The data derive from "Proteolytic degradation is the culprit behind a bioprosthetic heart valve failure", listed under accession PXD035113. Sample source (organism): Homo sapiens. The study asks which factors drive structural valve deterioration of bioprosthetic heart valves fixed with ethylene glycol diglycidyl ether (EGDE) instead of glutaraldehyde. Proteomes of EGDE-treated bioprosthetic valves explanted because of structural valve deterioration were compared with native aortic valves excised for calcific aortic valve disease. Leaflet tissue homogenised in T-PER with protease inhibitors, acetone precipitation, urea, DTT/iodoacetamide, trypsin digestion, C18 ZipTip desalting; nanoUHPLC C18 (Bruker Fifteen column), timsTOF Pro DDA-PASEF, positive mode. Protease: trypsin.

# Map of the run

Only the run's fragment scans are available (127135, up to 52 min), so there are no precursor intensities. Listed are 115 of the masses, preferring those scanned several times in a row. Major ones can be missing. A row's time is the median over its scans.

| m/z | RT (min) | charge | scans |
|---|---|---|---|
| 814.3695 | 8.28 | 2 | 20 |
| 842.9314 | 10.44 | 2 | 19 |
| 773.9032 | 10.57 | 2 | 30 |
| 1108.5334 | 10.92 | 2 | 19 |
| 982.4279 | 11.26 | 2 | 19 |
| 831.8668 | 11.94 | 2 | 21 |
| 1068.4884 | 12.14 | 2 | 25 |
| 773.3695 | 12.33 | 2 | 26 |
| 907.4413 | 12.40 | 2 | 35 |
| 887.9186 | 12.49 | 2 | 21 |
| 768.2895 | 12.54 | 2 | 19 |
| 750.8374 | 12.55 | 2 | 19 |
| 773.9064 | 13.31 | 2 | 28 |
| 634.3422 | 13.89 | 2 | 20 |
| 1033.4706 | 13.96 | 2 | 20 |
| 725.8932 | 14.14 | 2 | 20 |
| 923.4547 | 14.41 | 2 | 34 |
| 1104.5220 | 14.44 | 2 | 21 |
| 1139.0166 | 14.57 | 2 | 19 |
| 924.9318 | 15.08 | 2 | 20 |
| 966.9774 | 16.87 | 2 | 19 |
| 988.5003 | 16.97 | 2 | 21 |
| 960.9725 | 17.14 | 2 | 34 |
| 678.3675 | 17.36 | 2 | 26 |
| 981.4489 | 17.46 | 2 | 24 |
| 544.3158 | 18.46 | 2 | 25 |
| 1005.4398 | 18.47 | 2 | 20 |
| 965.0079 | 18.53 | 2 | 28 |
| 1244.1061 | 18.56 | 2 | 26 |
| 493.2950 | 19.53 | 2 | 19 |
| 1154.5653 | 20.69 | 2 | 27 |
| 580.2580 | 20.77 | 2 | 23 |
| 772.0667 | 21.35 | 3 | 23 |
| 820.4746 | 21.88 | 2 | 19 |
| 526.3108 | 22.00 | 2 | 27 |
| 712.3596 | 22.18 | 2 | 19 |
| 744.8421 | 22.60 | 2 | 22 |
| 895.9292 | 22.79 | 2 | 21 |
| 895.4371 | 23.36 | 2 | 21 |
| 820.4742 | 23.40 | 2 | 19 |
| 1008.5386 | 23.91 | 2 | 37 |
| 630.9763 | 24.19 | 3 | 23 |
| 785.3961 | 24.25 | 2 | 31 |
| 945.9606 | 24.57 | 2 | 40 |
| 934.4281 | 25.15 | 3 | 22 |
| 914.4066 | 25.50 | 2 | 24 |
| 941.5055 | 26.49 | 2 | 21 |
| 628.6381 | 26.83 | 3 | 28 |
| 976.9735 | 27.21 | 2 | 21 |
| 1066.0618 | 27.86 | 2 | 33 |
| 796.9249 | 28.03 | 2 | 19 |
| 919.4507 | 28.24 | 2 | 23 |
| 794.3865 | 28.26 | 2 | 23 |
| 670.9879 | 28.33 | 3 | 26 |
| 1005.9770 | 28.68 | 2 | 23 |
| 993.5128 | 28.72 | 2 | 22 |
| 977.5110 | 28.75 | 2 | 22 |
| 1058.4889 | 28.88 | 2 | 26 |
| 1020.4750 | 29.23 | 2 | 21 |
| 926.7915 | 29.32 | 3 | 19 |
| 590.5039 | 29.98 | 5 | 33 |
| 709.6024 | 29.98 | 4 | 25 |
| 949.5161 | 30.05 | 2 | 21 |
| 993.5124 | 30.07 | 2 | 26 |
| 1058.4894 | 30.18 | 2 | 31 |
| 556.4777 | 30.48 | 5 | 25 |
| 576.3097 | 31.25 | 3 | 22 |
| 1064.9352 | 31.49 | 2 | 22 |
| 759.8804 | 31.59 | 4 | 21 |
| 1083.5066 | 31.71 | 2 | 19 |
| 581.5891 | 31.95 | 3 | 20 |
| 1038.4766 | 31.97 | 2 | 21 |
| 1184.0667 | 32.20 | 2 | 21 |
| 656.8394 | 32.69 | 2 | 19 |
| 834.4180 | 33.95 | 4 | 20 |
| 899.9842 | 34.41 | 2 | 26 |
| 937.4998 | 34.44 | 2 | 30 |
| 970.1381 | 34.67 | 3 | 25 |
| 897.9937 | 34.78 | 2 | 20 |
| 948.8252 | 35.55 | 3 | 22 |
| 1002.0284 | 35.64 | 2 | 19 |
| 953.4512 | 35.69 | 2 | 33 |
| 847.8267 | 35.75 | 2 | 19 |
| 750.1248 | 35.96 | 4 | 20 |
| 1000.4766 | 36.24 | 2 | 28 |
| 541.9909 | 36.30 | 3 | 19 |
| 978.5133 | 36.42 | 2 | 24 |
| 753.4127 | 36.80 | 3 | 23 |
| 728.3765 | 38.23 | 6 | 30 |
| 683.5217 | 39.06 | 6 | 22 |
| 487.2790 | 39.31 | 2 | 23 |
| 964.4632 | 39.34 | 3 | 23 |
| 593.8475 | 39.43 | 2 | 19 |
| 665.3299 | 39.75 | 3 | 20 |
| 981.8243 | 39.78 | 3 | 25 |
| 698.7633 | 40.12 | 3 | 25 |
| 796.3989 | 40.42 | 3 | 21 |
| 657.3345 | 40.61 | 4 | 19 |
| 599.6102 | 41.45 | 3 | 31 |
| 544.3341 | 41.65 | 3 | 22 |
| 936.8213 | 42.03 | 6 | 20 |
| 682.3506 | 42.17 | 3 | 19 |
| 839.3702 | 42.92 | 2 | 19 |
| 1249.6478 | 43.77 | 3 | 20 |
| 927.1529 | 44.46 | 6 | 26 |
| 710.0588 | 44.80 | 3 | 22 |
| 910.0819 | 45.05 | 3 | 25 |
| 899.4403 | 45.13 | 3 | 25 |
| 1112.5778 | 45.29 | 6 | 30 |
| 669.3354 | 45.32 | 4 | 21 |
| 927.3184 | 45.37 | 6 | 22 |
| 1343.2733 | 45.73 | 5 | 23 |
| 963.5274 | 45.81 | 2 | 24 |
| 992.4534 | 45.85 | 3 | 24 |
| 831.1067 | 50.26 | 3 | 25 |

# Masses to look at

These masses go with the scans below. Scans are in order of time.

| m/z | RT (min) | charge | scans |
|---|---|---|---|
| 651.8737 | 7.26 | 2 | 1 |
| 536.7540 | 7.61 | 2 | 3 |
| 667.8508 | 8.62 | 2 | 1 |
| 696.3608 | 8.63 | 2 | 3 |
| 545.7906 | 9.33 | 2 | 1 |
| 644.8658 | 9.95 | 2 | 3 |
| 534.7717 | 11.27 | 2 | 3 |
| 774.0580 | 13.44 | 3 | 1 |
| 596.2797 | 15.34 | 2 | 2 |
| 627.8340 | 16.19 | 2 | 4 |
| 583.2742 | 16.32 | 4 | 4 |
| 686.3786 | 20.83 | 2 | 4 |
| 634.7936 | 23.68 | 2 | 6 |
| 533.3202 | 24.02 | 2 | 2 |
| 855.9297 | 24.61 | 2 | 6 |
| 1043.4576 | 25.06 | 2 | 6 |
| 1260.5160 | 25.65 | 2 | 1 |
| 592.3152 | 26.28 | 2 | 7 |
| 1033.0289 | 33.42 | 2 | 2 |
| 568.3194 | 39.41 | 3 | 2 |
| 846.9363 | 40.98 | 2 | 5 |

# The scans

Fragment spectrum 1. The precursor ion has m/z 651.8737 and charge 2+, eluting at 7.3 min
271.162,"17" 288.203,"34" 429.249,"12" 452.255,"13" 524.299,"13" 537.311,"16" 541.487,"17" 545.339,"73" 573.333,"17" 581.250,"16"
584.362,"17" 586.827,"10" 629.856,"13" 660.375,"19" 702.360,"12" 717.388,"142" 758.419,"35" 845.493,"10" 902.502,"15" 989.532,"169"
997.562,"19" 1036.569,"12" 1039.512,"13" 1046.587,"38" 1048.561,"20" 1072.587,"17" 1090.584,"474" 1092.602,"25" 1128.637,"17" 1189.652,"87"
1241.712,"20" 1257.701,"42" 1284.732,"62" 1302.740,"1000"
Match: LVTSK[Carbamidomethyl]GDKELR [likely]
Peak assignments: prec at 1302.740, y9 at 1090.584, y8 at 989.532, y6 at 717.388, y10 at 1189.652, y4 at 545.339, y2 at 288.203, y5 at 660.375, y9-18 at 1072.587, b10 at 1128.637, y7 at 902.502

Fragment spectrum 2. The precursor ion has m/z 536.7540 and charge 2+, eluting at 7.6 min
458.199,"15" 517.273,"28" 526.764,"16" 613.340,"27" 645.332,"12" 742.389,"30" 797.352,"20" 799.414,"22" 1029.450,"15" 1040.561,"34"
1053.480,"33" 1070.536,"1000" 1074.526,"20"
Match: GSEGPQGVRGE [probable]
Peak assignments: y7 at 742.389, y5 at 517.273, y8 at 799.414, y6 at 645.332

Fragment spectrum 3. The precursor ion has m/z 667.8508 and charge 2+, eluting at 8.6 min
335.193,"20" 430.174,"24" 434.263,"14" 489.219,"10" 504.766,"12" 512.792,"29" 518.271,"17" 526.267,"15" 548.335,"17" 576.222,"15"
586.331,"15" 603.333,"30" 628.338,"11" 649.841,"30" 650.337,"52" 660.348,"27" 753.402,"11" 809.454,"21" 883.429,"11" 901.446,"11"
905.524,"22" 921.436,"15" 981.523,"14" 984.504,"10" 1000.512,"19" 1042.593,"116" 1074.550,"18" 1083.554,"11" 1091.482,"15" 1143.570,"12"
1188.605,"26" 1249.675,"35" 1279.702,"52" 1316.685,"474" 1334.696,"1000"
Match: EYHTEKLVTSK [confident]
Peak assignments: prec at 1334.696, y9 at 1042.593, y10^2+ at 603.333, y9-18^2+ at 512.792, b10 at 1188.605, b3 at 430.174, y3 at 335.193, b8 at 1000.512, y4 at 434.263, b9-18 at 1083.554, b7 at 901.446, b7-18 at 883.429

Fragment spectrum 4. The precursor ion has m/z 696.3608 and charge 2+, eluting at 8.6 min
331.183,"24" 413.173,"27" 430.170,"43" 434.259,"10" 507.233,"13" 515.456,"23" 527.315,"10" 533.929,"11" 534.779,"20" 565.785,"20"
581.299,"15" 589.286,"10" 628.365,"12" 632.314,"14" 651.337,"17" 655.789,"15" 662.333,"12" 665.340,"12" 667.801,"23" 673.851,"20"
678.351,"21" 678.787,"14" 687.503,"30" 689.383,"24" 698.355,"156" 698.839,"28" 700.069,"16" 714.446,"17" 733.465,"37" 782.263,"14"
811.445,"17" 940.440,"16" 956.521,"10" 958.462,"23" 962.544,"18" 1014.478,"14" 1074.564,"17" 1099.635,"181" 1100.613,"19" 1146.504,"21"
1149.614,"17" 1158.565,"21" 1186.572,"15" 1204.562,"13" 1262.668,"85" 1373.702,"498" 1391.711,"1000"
Match: EYHTEK[Carbamidomethyl]LVTSK [unlikely]
Peak assignments: prec at 1391.711, y10 at 1262.668, b3 at 430.170, b7 at 958.462, b9 at 1158.565, y8 at 962.544, y6-18 at 714.446, b7-18 at 940.440, y4 at 434.259

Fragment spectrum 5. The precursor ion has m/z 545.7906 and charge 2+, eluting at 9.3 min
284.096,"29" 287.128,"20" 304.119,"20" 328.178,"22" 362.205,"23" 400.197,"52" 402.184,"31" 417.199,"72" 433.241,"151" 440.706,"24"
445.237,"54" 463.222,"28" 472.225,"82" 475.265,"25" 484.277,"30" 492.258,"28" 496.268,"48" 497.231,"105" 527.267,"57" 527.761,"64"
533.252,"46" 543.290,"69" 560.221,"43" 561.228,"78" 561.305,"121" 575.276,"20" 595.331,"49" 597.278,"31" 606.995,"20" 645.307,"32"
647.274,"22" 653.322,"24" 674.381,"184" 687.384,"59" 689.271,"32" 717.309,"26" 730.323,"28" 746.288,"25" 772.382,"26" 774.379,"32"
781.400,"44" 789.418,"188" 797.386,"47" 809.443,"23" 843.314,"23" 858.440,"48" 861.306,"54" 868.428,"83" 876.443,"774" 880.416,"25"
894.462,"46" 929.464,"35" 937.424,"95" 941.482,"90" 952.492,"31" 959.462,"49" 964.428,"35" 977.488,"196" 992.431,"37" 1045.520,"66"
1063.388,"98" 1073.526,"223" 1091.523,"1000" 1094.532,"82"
Match: LTSDLQAQSK [confident]
Peak assignments: y8 at 876.443, y9 at 977.488, y7 at 789.418, y6 at 674.381, y4 at 433.241, y5 at 561.305, b4 at 417.199, y5-18 at 543.290, y9-18 at 959.462, y8-18 at 858.440, y7-17 at 772.382, y3 at 362.205

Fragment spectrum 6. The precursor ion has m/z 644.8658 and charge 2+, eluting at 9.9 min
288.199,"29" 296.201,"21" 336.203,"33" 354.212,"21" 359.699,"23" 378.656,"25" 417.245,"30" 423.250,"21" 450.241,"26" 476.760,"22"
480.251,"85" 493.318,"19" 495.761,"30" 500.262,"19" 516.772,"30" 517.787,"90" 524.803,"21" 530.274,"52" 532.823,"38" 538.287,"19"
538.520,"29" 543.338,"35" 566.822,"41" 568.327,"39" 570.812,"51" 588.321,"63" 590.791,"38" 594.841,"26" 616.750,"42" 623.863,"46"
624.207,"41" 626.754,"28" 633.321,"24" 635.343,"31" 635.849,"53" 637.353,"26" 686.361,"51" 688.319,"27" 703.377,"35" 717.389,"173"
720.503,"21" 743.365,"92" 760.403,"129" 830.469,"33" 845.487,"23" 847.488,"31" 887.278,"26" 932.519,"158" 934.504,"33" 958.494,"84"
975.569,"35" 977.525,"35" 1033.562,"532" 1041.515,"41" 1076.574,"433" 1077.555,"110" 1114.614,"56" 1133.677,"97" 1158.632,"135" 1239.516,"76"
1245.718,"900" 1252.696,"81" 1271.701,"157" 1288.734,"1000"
Match: [Carbamyl]-LVTSKGDKELR [likely]
Peak assignments: prec at 1288.734, y9 at 1033.562, y6 at 717.389, y8 at 932.519, b10 at 1114.614, prec-18^2+ at 635.849, y10^2+ at 566.822, y3 at 417.245, y2 at 288.199, y7 at 845.487, y7^2+ at 423.250

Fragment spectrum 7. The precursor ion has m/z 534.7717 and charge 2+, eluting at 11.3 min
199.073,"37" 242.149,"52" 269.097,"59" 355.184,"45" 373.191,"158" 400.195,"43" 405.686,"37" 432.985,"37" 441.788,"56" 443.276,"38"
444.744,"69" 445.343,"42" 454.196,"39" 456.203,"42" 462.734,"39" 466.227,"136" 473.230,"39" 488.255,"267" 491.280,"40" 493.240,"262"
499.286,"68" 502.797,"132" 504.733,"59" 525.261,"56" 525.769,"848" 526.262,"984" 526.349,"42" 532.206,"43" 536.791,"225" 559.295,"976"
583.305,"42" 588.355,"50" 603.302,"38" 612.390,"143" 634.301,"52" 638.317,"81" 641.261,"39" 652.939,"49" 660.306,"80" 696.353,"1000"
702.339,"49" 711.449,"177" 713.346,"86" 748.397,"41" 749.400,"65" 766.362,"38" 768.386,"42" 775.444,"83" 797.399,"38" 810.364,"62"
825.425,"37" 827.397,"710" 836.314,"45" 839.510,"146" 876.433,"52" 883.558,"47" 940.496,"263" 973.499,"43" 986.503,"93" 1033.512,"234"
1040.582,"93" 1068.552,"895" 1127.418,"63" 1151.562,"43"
Match: QLMHANAQR [confident]
Peak assignments: y6 at 696.353, prec-17^2+ at 526.262, y5 at 559.295, prec-18^2+ at 525.769, y7 at 827.397, y4 at 488.255, y8 at 940.496, b3 at 373.191, y7-17 at 810.364, b2 at 242.149, b3-18 at 355.184, b7 at 766.362, y7-17^2+ at 405.686

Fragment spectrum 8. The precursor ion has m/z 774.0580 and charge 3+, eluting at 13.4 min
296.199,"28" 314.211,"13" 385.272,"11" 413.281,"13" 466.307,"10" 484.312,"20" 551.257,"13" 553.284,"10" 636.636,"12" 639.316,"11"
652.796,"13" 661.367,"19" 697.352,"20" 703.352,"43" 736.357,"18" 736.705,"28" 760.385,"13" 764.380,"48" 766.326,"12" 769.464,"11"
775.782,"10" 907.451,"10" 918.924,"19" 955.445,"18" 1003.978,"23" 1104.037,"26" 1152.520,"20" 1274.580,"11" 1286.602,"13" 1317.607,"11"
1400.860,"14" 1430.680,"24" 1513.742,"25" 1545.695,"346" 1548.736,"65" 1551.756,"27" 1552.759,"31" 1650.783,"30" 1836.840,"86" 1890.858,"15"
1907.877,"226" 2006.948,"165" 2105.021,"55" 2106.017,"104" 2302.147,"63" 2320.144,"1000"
Match: ITVVAGEHNIEETEHTEQKR [confident]
Peak assignments: prec at 2320.144, y16 at 1907.877, y17 at 2006.948, y18 at 2106.017, y15 at 1836.840, y13 at 1650.783, b3-18 at 296.199, y19^2+ at 1104.037, y12 at 1513.742, y17^2+ at 1003.978, b13^2+ at 697.352, b5 at 484.312, y15^2+ at 918.924, y5 at 661.367, y19^3+ at 736.357, y16-17 at 1890.858, b4 at 413.281, b3 at 314.211, y10 at 1286.602, b5-18 at 466.307

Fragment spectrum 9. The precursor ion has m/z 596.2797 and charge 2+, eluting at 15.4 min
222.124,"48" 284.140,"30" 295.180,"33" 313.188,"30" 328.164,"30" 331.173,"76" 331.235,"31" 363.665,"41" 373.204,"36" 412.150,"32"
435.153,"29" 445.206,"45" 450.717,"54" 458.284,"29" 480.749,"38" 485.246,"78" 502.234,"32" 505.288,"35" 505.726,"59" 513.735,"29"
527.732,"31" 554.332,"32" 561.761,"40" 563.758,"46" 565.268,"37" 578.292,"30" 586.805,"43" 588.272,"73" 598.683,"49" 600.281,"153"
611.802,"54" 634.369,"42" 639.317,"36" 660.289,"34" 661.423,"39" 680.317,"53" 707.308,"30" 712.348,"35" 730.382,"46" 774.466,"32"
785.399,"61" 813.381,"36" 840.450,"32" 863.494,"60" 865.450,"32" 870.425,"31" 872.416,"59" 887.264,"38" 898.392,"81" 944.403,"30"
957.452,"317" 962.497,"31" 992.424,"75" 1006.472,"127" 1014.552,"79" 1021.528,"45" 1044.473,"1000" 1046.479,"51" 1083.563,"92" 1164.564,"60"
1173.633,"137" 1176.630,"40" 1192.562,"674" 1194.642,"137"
Match: FSGDGKDFYR [probable]
Peak assignments: y9 at 1044.473, y8 at 957.452, y4 at 600.281, y3 at 485.246, y6 at 785.399, y7^2+ at 450.717, b7 at 707.308, y9-18^2+ at 513.735

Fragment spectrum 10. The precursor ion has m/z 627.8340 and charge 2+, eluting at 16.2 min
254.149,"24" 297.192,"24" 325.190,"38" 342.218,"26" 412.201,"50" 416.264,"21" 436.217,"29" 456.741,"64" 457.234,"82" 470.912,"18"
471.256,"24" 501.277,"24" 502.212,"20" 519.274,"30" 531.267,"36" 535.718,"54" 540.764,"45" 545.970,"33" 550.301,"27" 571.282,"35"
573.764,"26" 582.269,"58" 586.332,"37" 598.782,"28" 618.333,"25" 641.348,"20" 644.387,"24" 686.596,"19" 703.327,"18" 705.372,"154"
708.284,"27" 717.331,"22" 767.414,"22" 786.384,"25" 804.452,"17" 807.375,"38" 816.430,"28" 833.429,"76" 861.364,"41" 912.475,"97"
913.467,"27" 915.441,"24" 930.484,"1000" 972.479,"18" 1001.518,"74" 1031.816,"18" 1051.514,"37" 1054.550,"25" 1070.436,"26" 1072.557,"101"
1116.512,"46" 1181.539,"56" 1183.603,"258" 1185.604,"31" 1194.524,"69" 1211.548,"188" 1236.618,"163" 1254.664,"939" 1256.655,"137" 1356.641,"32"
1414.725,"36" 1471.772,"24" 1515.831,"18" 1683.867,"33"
Match: VT[Dehydrated]AAPQSVC[Carbamidomethyl]ALR [probable]
Peak assignments: y8 at 930.484, prec at 1254.664, y6 at 705.372, y10 at 1072.557, y8-18 at 912.475, y8-17^2+ at 457.234, y7 at 833.429, y9 at 1001.518, y8-18^2+ at 456.741, b4 at 325.190, y4 at 519.274, b6 at 550.301, y8-17 at 913.467, y3-17 at 342.218, y10-18 at 1054.550, y5 at 618.333, b3 at 254.149, a4 at 297.192

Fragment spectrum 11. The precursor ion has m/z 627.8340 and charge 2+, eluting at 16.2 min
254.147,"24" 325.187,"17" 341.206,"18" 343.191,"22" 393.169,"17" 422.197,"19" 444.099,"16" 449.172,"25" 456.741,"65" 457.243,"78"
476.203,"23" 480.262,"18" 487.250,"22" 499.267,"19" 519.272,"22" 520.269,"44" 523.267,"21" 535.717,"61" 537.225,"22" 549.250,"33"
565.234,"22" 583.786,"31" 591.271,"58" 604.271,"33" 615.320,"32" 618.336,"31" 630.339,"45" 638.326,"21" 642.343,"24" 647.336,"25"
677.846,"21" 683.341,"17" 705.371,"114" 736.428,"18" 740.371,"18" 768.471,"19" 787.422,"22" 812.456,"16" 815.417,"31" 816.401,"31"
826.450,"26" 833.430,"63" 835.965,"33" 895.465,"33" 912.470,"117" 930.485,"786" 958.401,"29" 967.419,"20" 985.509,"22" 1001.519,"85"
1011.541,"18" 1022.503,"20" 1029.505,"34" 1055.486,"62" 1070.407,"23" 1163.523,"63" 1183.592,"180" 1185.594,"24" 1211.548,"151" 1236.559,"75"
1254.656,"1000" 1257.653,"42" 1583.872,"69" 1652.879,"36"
Same precursor as scan 10 and at about the same time. The peaks in common include that scan's b3, b4, y4, y5, y6, y7, y8 and y9.
Match: VT[Dehydrated]AAPQSVC[Carbamidomethyl]ALR [probable]
Peak assignments: prec at 1254.656, y8 at 930.485, y8-18 at 912.470, y6 at 705.371, y9 at 1001.519, y8-18^2+ at 456.741, y7 at 833.430, y7-18 at 815.417, y7-17 at 816.401, y5 at 618.336, b3 at 254.147, y4 at 519.272, b4 at 325.187

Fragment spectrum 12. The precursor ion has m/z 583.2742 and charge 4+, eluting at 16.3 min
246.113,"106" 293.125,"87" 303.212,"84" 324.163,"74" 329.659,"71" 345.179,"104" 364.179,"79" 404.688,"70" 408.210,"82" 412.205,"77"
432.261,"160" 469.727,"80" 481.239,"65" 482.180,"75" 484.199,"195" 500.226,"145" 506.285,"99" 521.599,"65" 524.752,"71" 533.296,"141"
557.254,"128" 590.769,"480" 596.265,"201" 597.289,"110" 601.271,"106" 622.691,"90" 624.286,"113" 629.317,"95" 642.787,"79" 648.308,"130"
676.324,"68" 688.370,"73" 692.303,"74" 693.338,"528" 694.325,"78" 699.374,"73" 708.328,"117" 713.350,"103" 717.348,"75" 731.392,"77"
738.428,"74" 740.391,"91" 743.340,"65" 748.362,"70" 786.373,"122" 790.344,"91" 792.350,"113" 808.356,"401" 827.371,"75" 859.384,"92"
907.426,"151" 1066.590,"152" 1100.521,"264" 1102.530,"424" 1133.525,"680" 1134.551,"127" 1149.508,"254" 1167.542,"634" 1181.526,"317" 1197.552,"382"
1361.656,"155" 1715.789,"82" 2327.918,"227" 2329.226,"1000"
Match: HSVC[Carbamidomethyl]IN[Deamidated]GKWNPEVDC[Carbamidomethyl]TEKR [probable]
Peak assignments: y9 at 1133.525, y5 at 693.338, b10-17^2+ at 590.769, y6 at 808.356, b10 at 1197.552, b4 at 484.199, y3 at 432.261, y7 at 907.426, y4 at 533.296, y11-18^2+ at 708.328, y10^2+ at 624.286, b5 at 597.289, y6-18 at 790.344, y2 at 303.212, y14-18 at 1715.789, b3 at 324.163, y6^2+ at 404.688

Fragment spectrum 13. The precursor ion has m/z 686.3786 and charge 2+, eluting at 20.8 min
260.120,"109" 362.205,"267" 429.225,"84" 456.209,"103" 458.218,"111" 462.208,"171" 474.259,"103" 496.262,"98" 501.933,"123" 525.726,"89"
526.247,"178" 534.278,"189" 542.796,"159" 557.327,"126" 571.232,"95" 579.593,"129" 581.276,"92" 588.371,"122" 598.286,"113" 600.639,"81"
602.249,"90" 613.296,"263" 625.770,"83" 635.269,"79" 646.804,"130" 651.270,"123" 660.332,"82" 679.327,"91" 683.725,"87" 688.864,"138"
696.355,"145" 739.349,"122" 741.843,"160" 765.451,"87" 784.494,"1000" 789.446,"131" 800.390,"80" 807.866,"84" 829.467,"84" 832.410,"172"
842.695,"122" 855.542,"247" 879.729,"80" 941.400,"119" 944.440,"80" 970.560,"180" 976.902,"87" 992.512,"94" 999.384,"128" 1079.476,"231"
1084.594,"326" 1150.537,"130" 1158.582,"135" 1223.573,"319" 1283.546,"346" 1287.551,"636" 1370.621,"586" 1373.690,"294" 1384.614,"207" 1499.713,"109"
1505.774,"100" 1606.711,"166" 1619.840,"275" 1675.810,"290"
Match: SSINDAPVLISQK [confident]
Peak assignments: y7 at 784.494, y10 at 1084.594, y3 at 362.205, y8 at 855.542, y9 at 970.560, y10^2+ at 542.796, y5 at 588.371, b6-17 at 571.232

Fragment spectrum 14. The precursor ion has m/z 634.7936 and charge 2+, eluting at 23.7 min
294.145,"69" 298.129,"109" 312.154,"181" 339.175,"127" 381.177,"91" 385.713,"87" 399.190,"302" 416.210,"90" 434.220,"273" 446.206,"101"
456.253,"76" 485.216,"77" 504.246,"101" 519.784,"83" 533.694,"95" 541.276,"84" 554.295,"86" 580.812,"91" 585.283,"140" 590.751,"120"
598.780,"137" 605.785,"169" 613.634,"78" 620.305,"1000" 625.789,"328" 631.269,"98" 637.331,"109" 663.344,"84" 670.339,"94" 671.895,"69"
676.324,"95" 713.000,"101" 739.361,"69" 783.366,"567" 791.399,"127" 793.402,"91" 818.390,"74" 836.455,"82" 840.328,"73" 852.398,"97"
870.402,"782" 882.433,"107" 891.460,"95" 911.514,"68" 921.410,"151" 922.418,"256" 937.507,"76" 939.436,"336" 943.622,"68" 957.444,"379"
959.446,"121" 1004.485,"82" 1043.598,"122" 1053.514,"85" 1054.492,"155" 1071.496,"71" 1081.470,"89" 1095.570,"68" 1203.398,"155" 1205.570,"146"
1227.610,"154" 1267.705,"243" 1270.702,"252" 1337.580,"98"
Match: DVPSSNIGHVED [possible]
Peak assignments: y8 at 870.402, y7 at 783.366, y9 at 957.444, y9-18 at 939.436, prec-18^2+ at 625.789, b4 at 399.190, b3 at 312.154, y10 at 1054.492, y8-18 at 852.398, b4-18 at 381.177, b3-18 at 294.145

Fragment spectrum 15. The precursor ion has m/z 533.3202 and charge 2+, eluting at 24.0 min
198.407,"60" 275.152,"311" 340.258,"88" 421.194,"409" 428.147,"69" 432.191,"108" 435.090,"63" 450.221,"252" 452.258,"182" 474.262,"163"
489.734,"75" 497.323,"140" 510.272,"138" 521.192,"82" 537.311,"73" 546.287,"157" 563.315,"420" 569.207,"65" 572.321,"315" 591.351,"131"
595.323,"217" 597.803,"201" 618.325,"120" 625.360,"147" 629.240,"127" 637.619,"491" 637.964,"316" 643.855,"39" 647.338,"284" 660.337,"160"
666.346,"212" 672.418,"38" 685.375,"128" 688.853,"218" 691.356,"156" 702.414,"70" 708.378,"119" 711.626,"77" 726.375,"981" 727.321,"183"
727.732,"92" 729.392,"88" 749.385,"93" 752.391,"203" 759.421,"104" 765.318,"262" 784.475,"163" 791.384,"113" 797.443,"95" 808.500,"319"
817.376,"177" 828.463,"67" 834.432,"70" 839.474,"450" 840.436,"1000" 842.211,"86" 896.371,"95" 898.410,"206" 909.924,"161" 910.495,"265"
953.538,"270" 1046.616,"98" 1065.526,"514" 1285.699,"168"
Match: ILLYSSTLR [probable]
Peak assignments: y6 at 726.375, y7 at 839.474, y5 at 563.315, y5-17 at 546.287, y6-18 at 708.378, b3 at 340.258

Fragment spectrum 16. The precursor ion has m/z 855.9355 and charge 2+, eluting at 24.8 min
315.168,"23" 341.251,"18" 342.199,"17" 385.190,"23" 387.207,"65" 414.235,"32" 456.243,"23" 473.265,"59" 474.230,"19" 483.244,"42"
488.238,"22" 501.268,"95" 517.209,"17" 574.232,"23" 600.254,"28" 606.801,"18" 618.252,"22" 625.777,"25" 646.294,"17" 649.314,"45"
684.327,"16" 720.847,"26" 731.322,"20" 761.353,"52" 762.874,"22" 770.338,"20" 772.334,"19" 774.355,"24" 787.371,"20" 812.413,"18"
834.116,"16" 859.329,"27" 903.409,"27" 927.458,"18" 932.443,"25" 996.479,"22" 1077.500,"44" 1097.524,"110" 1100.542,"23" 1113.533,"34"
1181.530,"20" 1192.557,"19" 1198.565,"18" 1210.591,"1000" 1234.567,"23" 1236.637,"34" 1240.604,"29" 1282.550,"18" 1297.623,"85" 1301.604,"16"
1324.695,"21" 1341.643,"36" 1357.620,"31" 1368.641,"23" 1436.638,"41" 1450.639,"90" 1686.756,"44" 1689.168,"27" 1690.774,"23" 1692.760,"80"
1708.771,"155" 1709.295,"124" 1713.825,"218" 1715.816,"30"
Match: SVNLSPPLEQC[Carbamidomethyl]VPDR [probable]
Peak assignments: y10 at 1210.591, b5 at 501.268, y11 at 1297.623, y11^2+ at 649.314, y9 at 1113.533, b4 at 414.235, y7 at 903.409, y6 at 774.355, internal-NLS at 315.168, y13^2+ at 762.874, y14^2+ at 812.413, internal-EQC[Carbamidomethyl]V at 517.209, y5 at 646.294

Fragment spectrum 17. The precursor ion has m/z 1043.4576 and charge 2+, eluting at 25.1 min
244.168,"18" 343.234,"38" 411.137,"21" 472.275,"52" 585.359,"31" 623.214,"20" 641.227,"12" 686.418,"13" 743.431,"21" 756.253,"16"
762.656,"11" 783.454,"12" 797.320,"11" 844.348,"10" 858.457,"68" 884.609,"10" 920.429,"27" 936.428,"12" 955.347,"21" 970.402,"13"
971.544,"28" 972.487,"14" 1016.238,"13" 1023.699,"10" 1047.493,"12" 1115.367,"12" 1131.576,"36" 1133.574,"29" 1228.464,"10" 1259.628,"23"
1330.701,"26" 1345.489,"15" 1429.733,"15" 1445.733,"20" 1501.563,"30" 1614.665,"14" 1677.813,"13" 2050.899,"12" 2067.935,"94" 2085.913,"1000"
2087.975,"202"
Match: C[Carbamidomethyl]SYTEDAQC[Carbamidomethyl]IDGTIEVPK [confident]
Peak assignments: prec at 2085.913, y8 at 858.457, y4 at 472.275, y3 at 343.234, y10 at 1131.576, y5 at 585.359, b13 at 1501.563, y9 at 971.544, y11 at 1259.628, b8 at 955.347, y7 at 743.431, b3 at 411.137, b5-18 at 623.214, y2 at 244.168, b6 at 756.253, b14 at 1614.665, y6 at 686.418, b9 at 1115.367, b5 at 641.227, b10 at 1228.464

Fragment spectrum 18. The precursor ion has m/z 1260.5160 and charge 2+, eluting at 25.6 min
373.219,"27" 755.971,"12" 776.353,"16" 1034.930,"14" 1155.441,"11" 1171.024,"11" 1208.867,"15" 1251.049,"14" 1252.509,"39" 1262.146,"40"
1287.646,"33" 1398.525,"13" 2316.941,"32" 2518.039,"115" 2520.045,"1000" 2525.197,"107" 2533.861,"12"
Match: AMYSIDINDVQDQC[Carbamidomethyl]SC[Carbamidomethyl]C[Carbamidomethyl]SPTR [possible]
Peak assignments: y3 at 373.219, b7-18 at 776.353, y11 at 1398.525, y9 at 1155.441

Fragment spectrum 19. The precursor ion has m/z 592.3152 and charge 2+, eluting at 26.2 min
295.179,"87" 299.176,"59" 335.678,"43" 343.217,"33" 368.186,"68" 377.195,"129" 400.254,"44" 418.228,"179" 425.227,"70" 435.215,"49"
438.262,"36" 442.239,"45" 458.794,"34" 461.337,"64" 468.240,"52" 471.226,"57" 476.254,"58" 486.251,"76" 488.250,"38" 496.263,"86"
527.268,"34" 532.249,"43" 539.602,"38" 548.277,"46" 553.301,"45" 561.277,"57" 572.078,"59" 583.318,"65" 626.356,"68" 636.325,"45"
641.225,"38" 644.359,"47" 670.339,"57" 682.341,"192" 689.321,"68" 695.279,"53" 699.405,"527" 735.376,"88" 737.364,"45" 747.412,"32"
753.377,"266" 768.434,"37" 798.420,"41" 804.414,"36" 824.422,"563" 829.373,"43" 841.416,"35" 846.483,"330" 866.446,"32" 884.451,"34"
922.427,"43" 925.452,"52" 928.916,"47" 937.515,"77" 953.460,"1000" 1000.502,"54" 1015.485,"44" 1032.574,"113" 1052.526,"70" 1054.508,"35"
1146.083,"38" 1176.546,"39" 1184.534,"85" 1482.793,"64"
Match: RGPGGAWAAEVI [confident]
Peak assignments: b10 at 953.460, b9 at 824.422, b8 at 753.377, b7 at 682.341, b8^2+ at 377.195, b8-18 at 735.376, b6 at 496.263, b11 at 1052.526, b5 at 425.227, b8-18^2+ at 368.186, prec-18^2+ at 583.318, y8-18 at 798.420

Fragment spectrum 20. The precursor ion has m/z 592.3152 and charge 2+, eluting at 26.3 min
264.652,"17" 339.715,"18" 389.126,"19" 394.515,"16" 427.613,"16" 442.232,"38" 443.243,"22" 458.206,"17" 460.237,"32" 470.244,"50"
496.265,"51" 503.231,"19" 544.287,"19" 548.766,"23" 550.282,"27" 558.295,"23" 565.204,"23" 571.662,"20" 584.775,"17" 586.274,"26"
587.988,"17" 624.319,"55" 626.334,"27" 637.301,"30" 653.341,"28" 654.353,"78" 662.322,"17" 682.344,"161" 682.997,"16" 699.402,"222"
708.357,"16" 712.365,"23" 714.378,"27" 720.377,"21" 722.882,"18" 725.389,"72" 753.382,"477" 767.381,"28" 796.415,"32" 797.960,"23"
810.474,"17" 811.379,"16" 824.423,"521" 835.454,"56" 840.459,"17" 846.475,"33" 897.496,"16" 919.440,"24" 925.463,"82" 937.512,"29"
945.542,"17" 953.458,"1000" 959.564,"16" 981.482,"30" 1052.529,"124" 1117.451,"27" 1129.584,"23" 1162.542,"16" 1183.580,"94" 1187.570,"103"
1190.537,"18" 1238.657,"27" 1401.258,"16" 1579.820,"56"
The same precursor as scan 19 and at about the same time. Shared peaks include that scan's b6, b7, b8, b9, b10 and b11.
Match: RGPGGAWAAEVI [confident]
Peak assignments: b10 at 953.458, b9 at 824.423, b8 at 753.382, b7 at 682.344, b11 at 1052.529, a10 at 925.463, a7 at 654.353, a8 at 725.389, b6 at 496.265, internal-WAAE at 458.206

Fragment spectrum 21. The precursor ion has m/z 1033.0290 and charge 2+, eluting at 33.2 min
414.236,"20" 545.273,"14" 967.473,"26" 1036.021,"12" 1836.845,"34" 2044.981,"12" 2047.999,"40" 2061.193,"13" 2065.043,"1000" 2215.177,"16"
Match: KVADALTNAVAHVDDMPNAL [possible]
Peak assignments: prec at 2065.043, b19^2+ at 967.473, b4 at 414.236, y5 at 545.273

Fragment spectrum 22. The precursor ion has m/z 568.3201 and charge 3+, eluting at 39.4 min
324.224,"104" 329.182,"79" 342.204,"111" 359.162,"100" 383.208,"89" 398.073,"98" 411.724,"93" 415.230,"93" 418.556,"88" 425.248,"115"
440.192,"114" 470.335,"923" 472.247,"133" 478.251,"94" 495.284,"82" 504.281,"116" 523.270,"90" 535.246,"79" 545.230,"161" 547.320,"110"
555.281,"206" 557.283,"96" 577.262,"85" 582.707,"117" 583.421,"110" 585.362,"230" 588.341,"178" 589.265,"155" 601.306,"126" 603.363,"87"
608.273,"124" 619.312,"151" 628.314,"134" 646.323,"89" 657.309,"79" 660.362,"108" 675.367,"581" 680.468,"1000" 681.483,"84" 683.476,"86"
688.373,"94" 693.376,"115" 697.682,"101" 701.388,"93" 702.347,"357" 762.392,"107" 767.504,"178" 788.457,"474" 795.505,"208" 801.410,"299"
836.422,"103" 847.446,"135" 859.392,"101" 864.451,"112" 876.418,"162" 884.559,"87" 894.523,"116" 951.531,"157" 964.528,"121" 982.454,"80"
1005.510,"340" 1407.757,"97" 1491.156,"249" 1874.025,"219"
Match: FN[Deamidated]DKLAEGFPLPLLK [probable]
Peak assignments: y6 at 680.468, y4 at 470.335, b8 at 876.418, b5 at 619.312, b5-18 at 601.306, y5 at 583.421, b8-17 at 859.392, y8 at 884.559

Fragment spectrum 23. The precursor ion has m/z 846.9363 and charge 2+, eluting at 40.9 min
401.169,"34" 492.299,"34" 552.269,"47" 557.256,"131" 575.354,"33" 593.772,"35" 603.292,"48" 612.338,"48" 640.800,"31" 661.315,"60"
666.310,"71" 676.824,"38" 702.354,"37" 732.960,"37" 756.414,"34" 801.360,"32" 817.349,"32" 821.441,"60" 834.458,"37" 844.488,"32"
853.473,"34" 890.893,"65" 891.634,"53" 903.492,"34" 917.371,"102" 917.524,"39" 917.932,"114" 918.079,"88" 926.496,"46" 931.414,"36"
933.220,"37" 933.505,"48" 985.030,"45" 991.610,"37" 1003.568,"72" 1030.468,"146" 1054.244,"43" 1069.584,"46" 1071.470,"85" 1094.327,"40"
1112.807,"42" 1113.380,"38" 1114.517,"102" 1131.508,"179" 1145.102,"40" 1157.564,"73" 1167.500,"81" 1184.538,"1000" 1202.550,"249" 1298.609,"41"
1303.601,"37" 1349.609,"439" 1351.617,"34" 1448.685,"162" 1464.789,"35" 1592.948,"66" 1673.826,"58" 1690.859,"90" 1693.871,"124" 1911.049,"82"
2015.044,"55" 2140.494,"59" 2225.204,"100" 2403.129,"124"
Match: NNNEKDMALTAFVLI [confident]
Peak assignments: b11-18 at 1184.538, b12 at 1349.609, b11 at 1202.550, b10 at 1131.508, b13 at 1448.685, b9 at 1030.468, b10-18^2+ at 557.256, b8 at 917.371, b12-18^2+ at 666.310, y13 at 1464.789

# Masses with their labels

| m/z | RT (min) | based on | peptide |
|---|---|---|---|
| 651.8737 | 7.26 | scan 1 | LVTSK[Carbamidomethyl]GDKELR (uncertain) |
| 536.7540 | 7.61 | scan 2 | GSEGPQGVRGE |
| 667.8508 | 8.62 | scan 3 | EYHTEKLVTSK |
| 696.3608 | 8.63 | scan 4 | EYHTEK[Carbamidomethyl]LVTSK (only a guess) |
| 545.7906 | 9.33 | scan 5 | LTSDLQAQSK |
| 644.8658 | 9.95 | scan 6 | [Carbamyl]-LVTSKGDKELR (uncertain) |
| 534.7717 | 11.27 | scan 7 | QLMHANAQR |
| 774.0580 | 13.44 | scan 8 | ITVVAGEHNIEETEHTEQKR |
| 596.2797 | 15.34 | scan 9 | FSGDGKDFYR |
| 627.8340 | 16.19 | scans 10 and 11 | VT[Dehydrated]AAPQSVC[Carbamidomethyl]ALR |
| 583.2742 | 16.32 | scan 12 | HSVC[Carbamidomethyl]IN[Deamidated]GKWNPEVDC[Carbamidomethyl]TEKR |
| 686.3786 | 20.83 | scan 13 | SSINDAPVLISQK |
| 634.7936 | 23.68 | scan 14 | DVPSSNIGHVED (uncertain) |
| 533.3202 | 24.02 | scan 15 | ILLYSSTLR |
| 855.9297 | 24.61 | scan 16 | SVNLSPPLEQC[Carbamidomethyl]VPDR |
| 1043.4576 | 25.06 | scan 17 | C[Carbamidomethyl]SYTEDAQC[Carbamidomethyl]IDGTIEVPK |
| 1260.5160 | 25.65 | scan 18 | AMYSIDINDVQDQC[Carbamidomethyl]SC[Carbamidomethyl]C[Carbamidomethyl]SPTR (uncertain) |
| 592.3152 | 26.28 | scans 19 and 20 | RGPGGAWAAEVI |
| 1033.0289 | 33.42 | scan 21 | KVADALTNAVAHVDDMPNAL (uncertain) |
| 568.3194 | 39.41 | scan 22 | FN[Deamidated]DKLAEGFPLPLLK |
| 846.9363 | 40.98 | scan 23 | NNNEKDMALTAFVLI |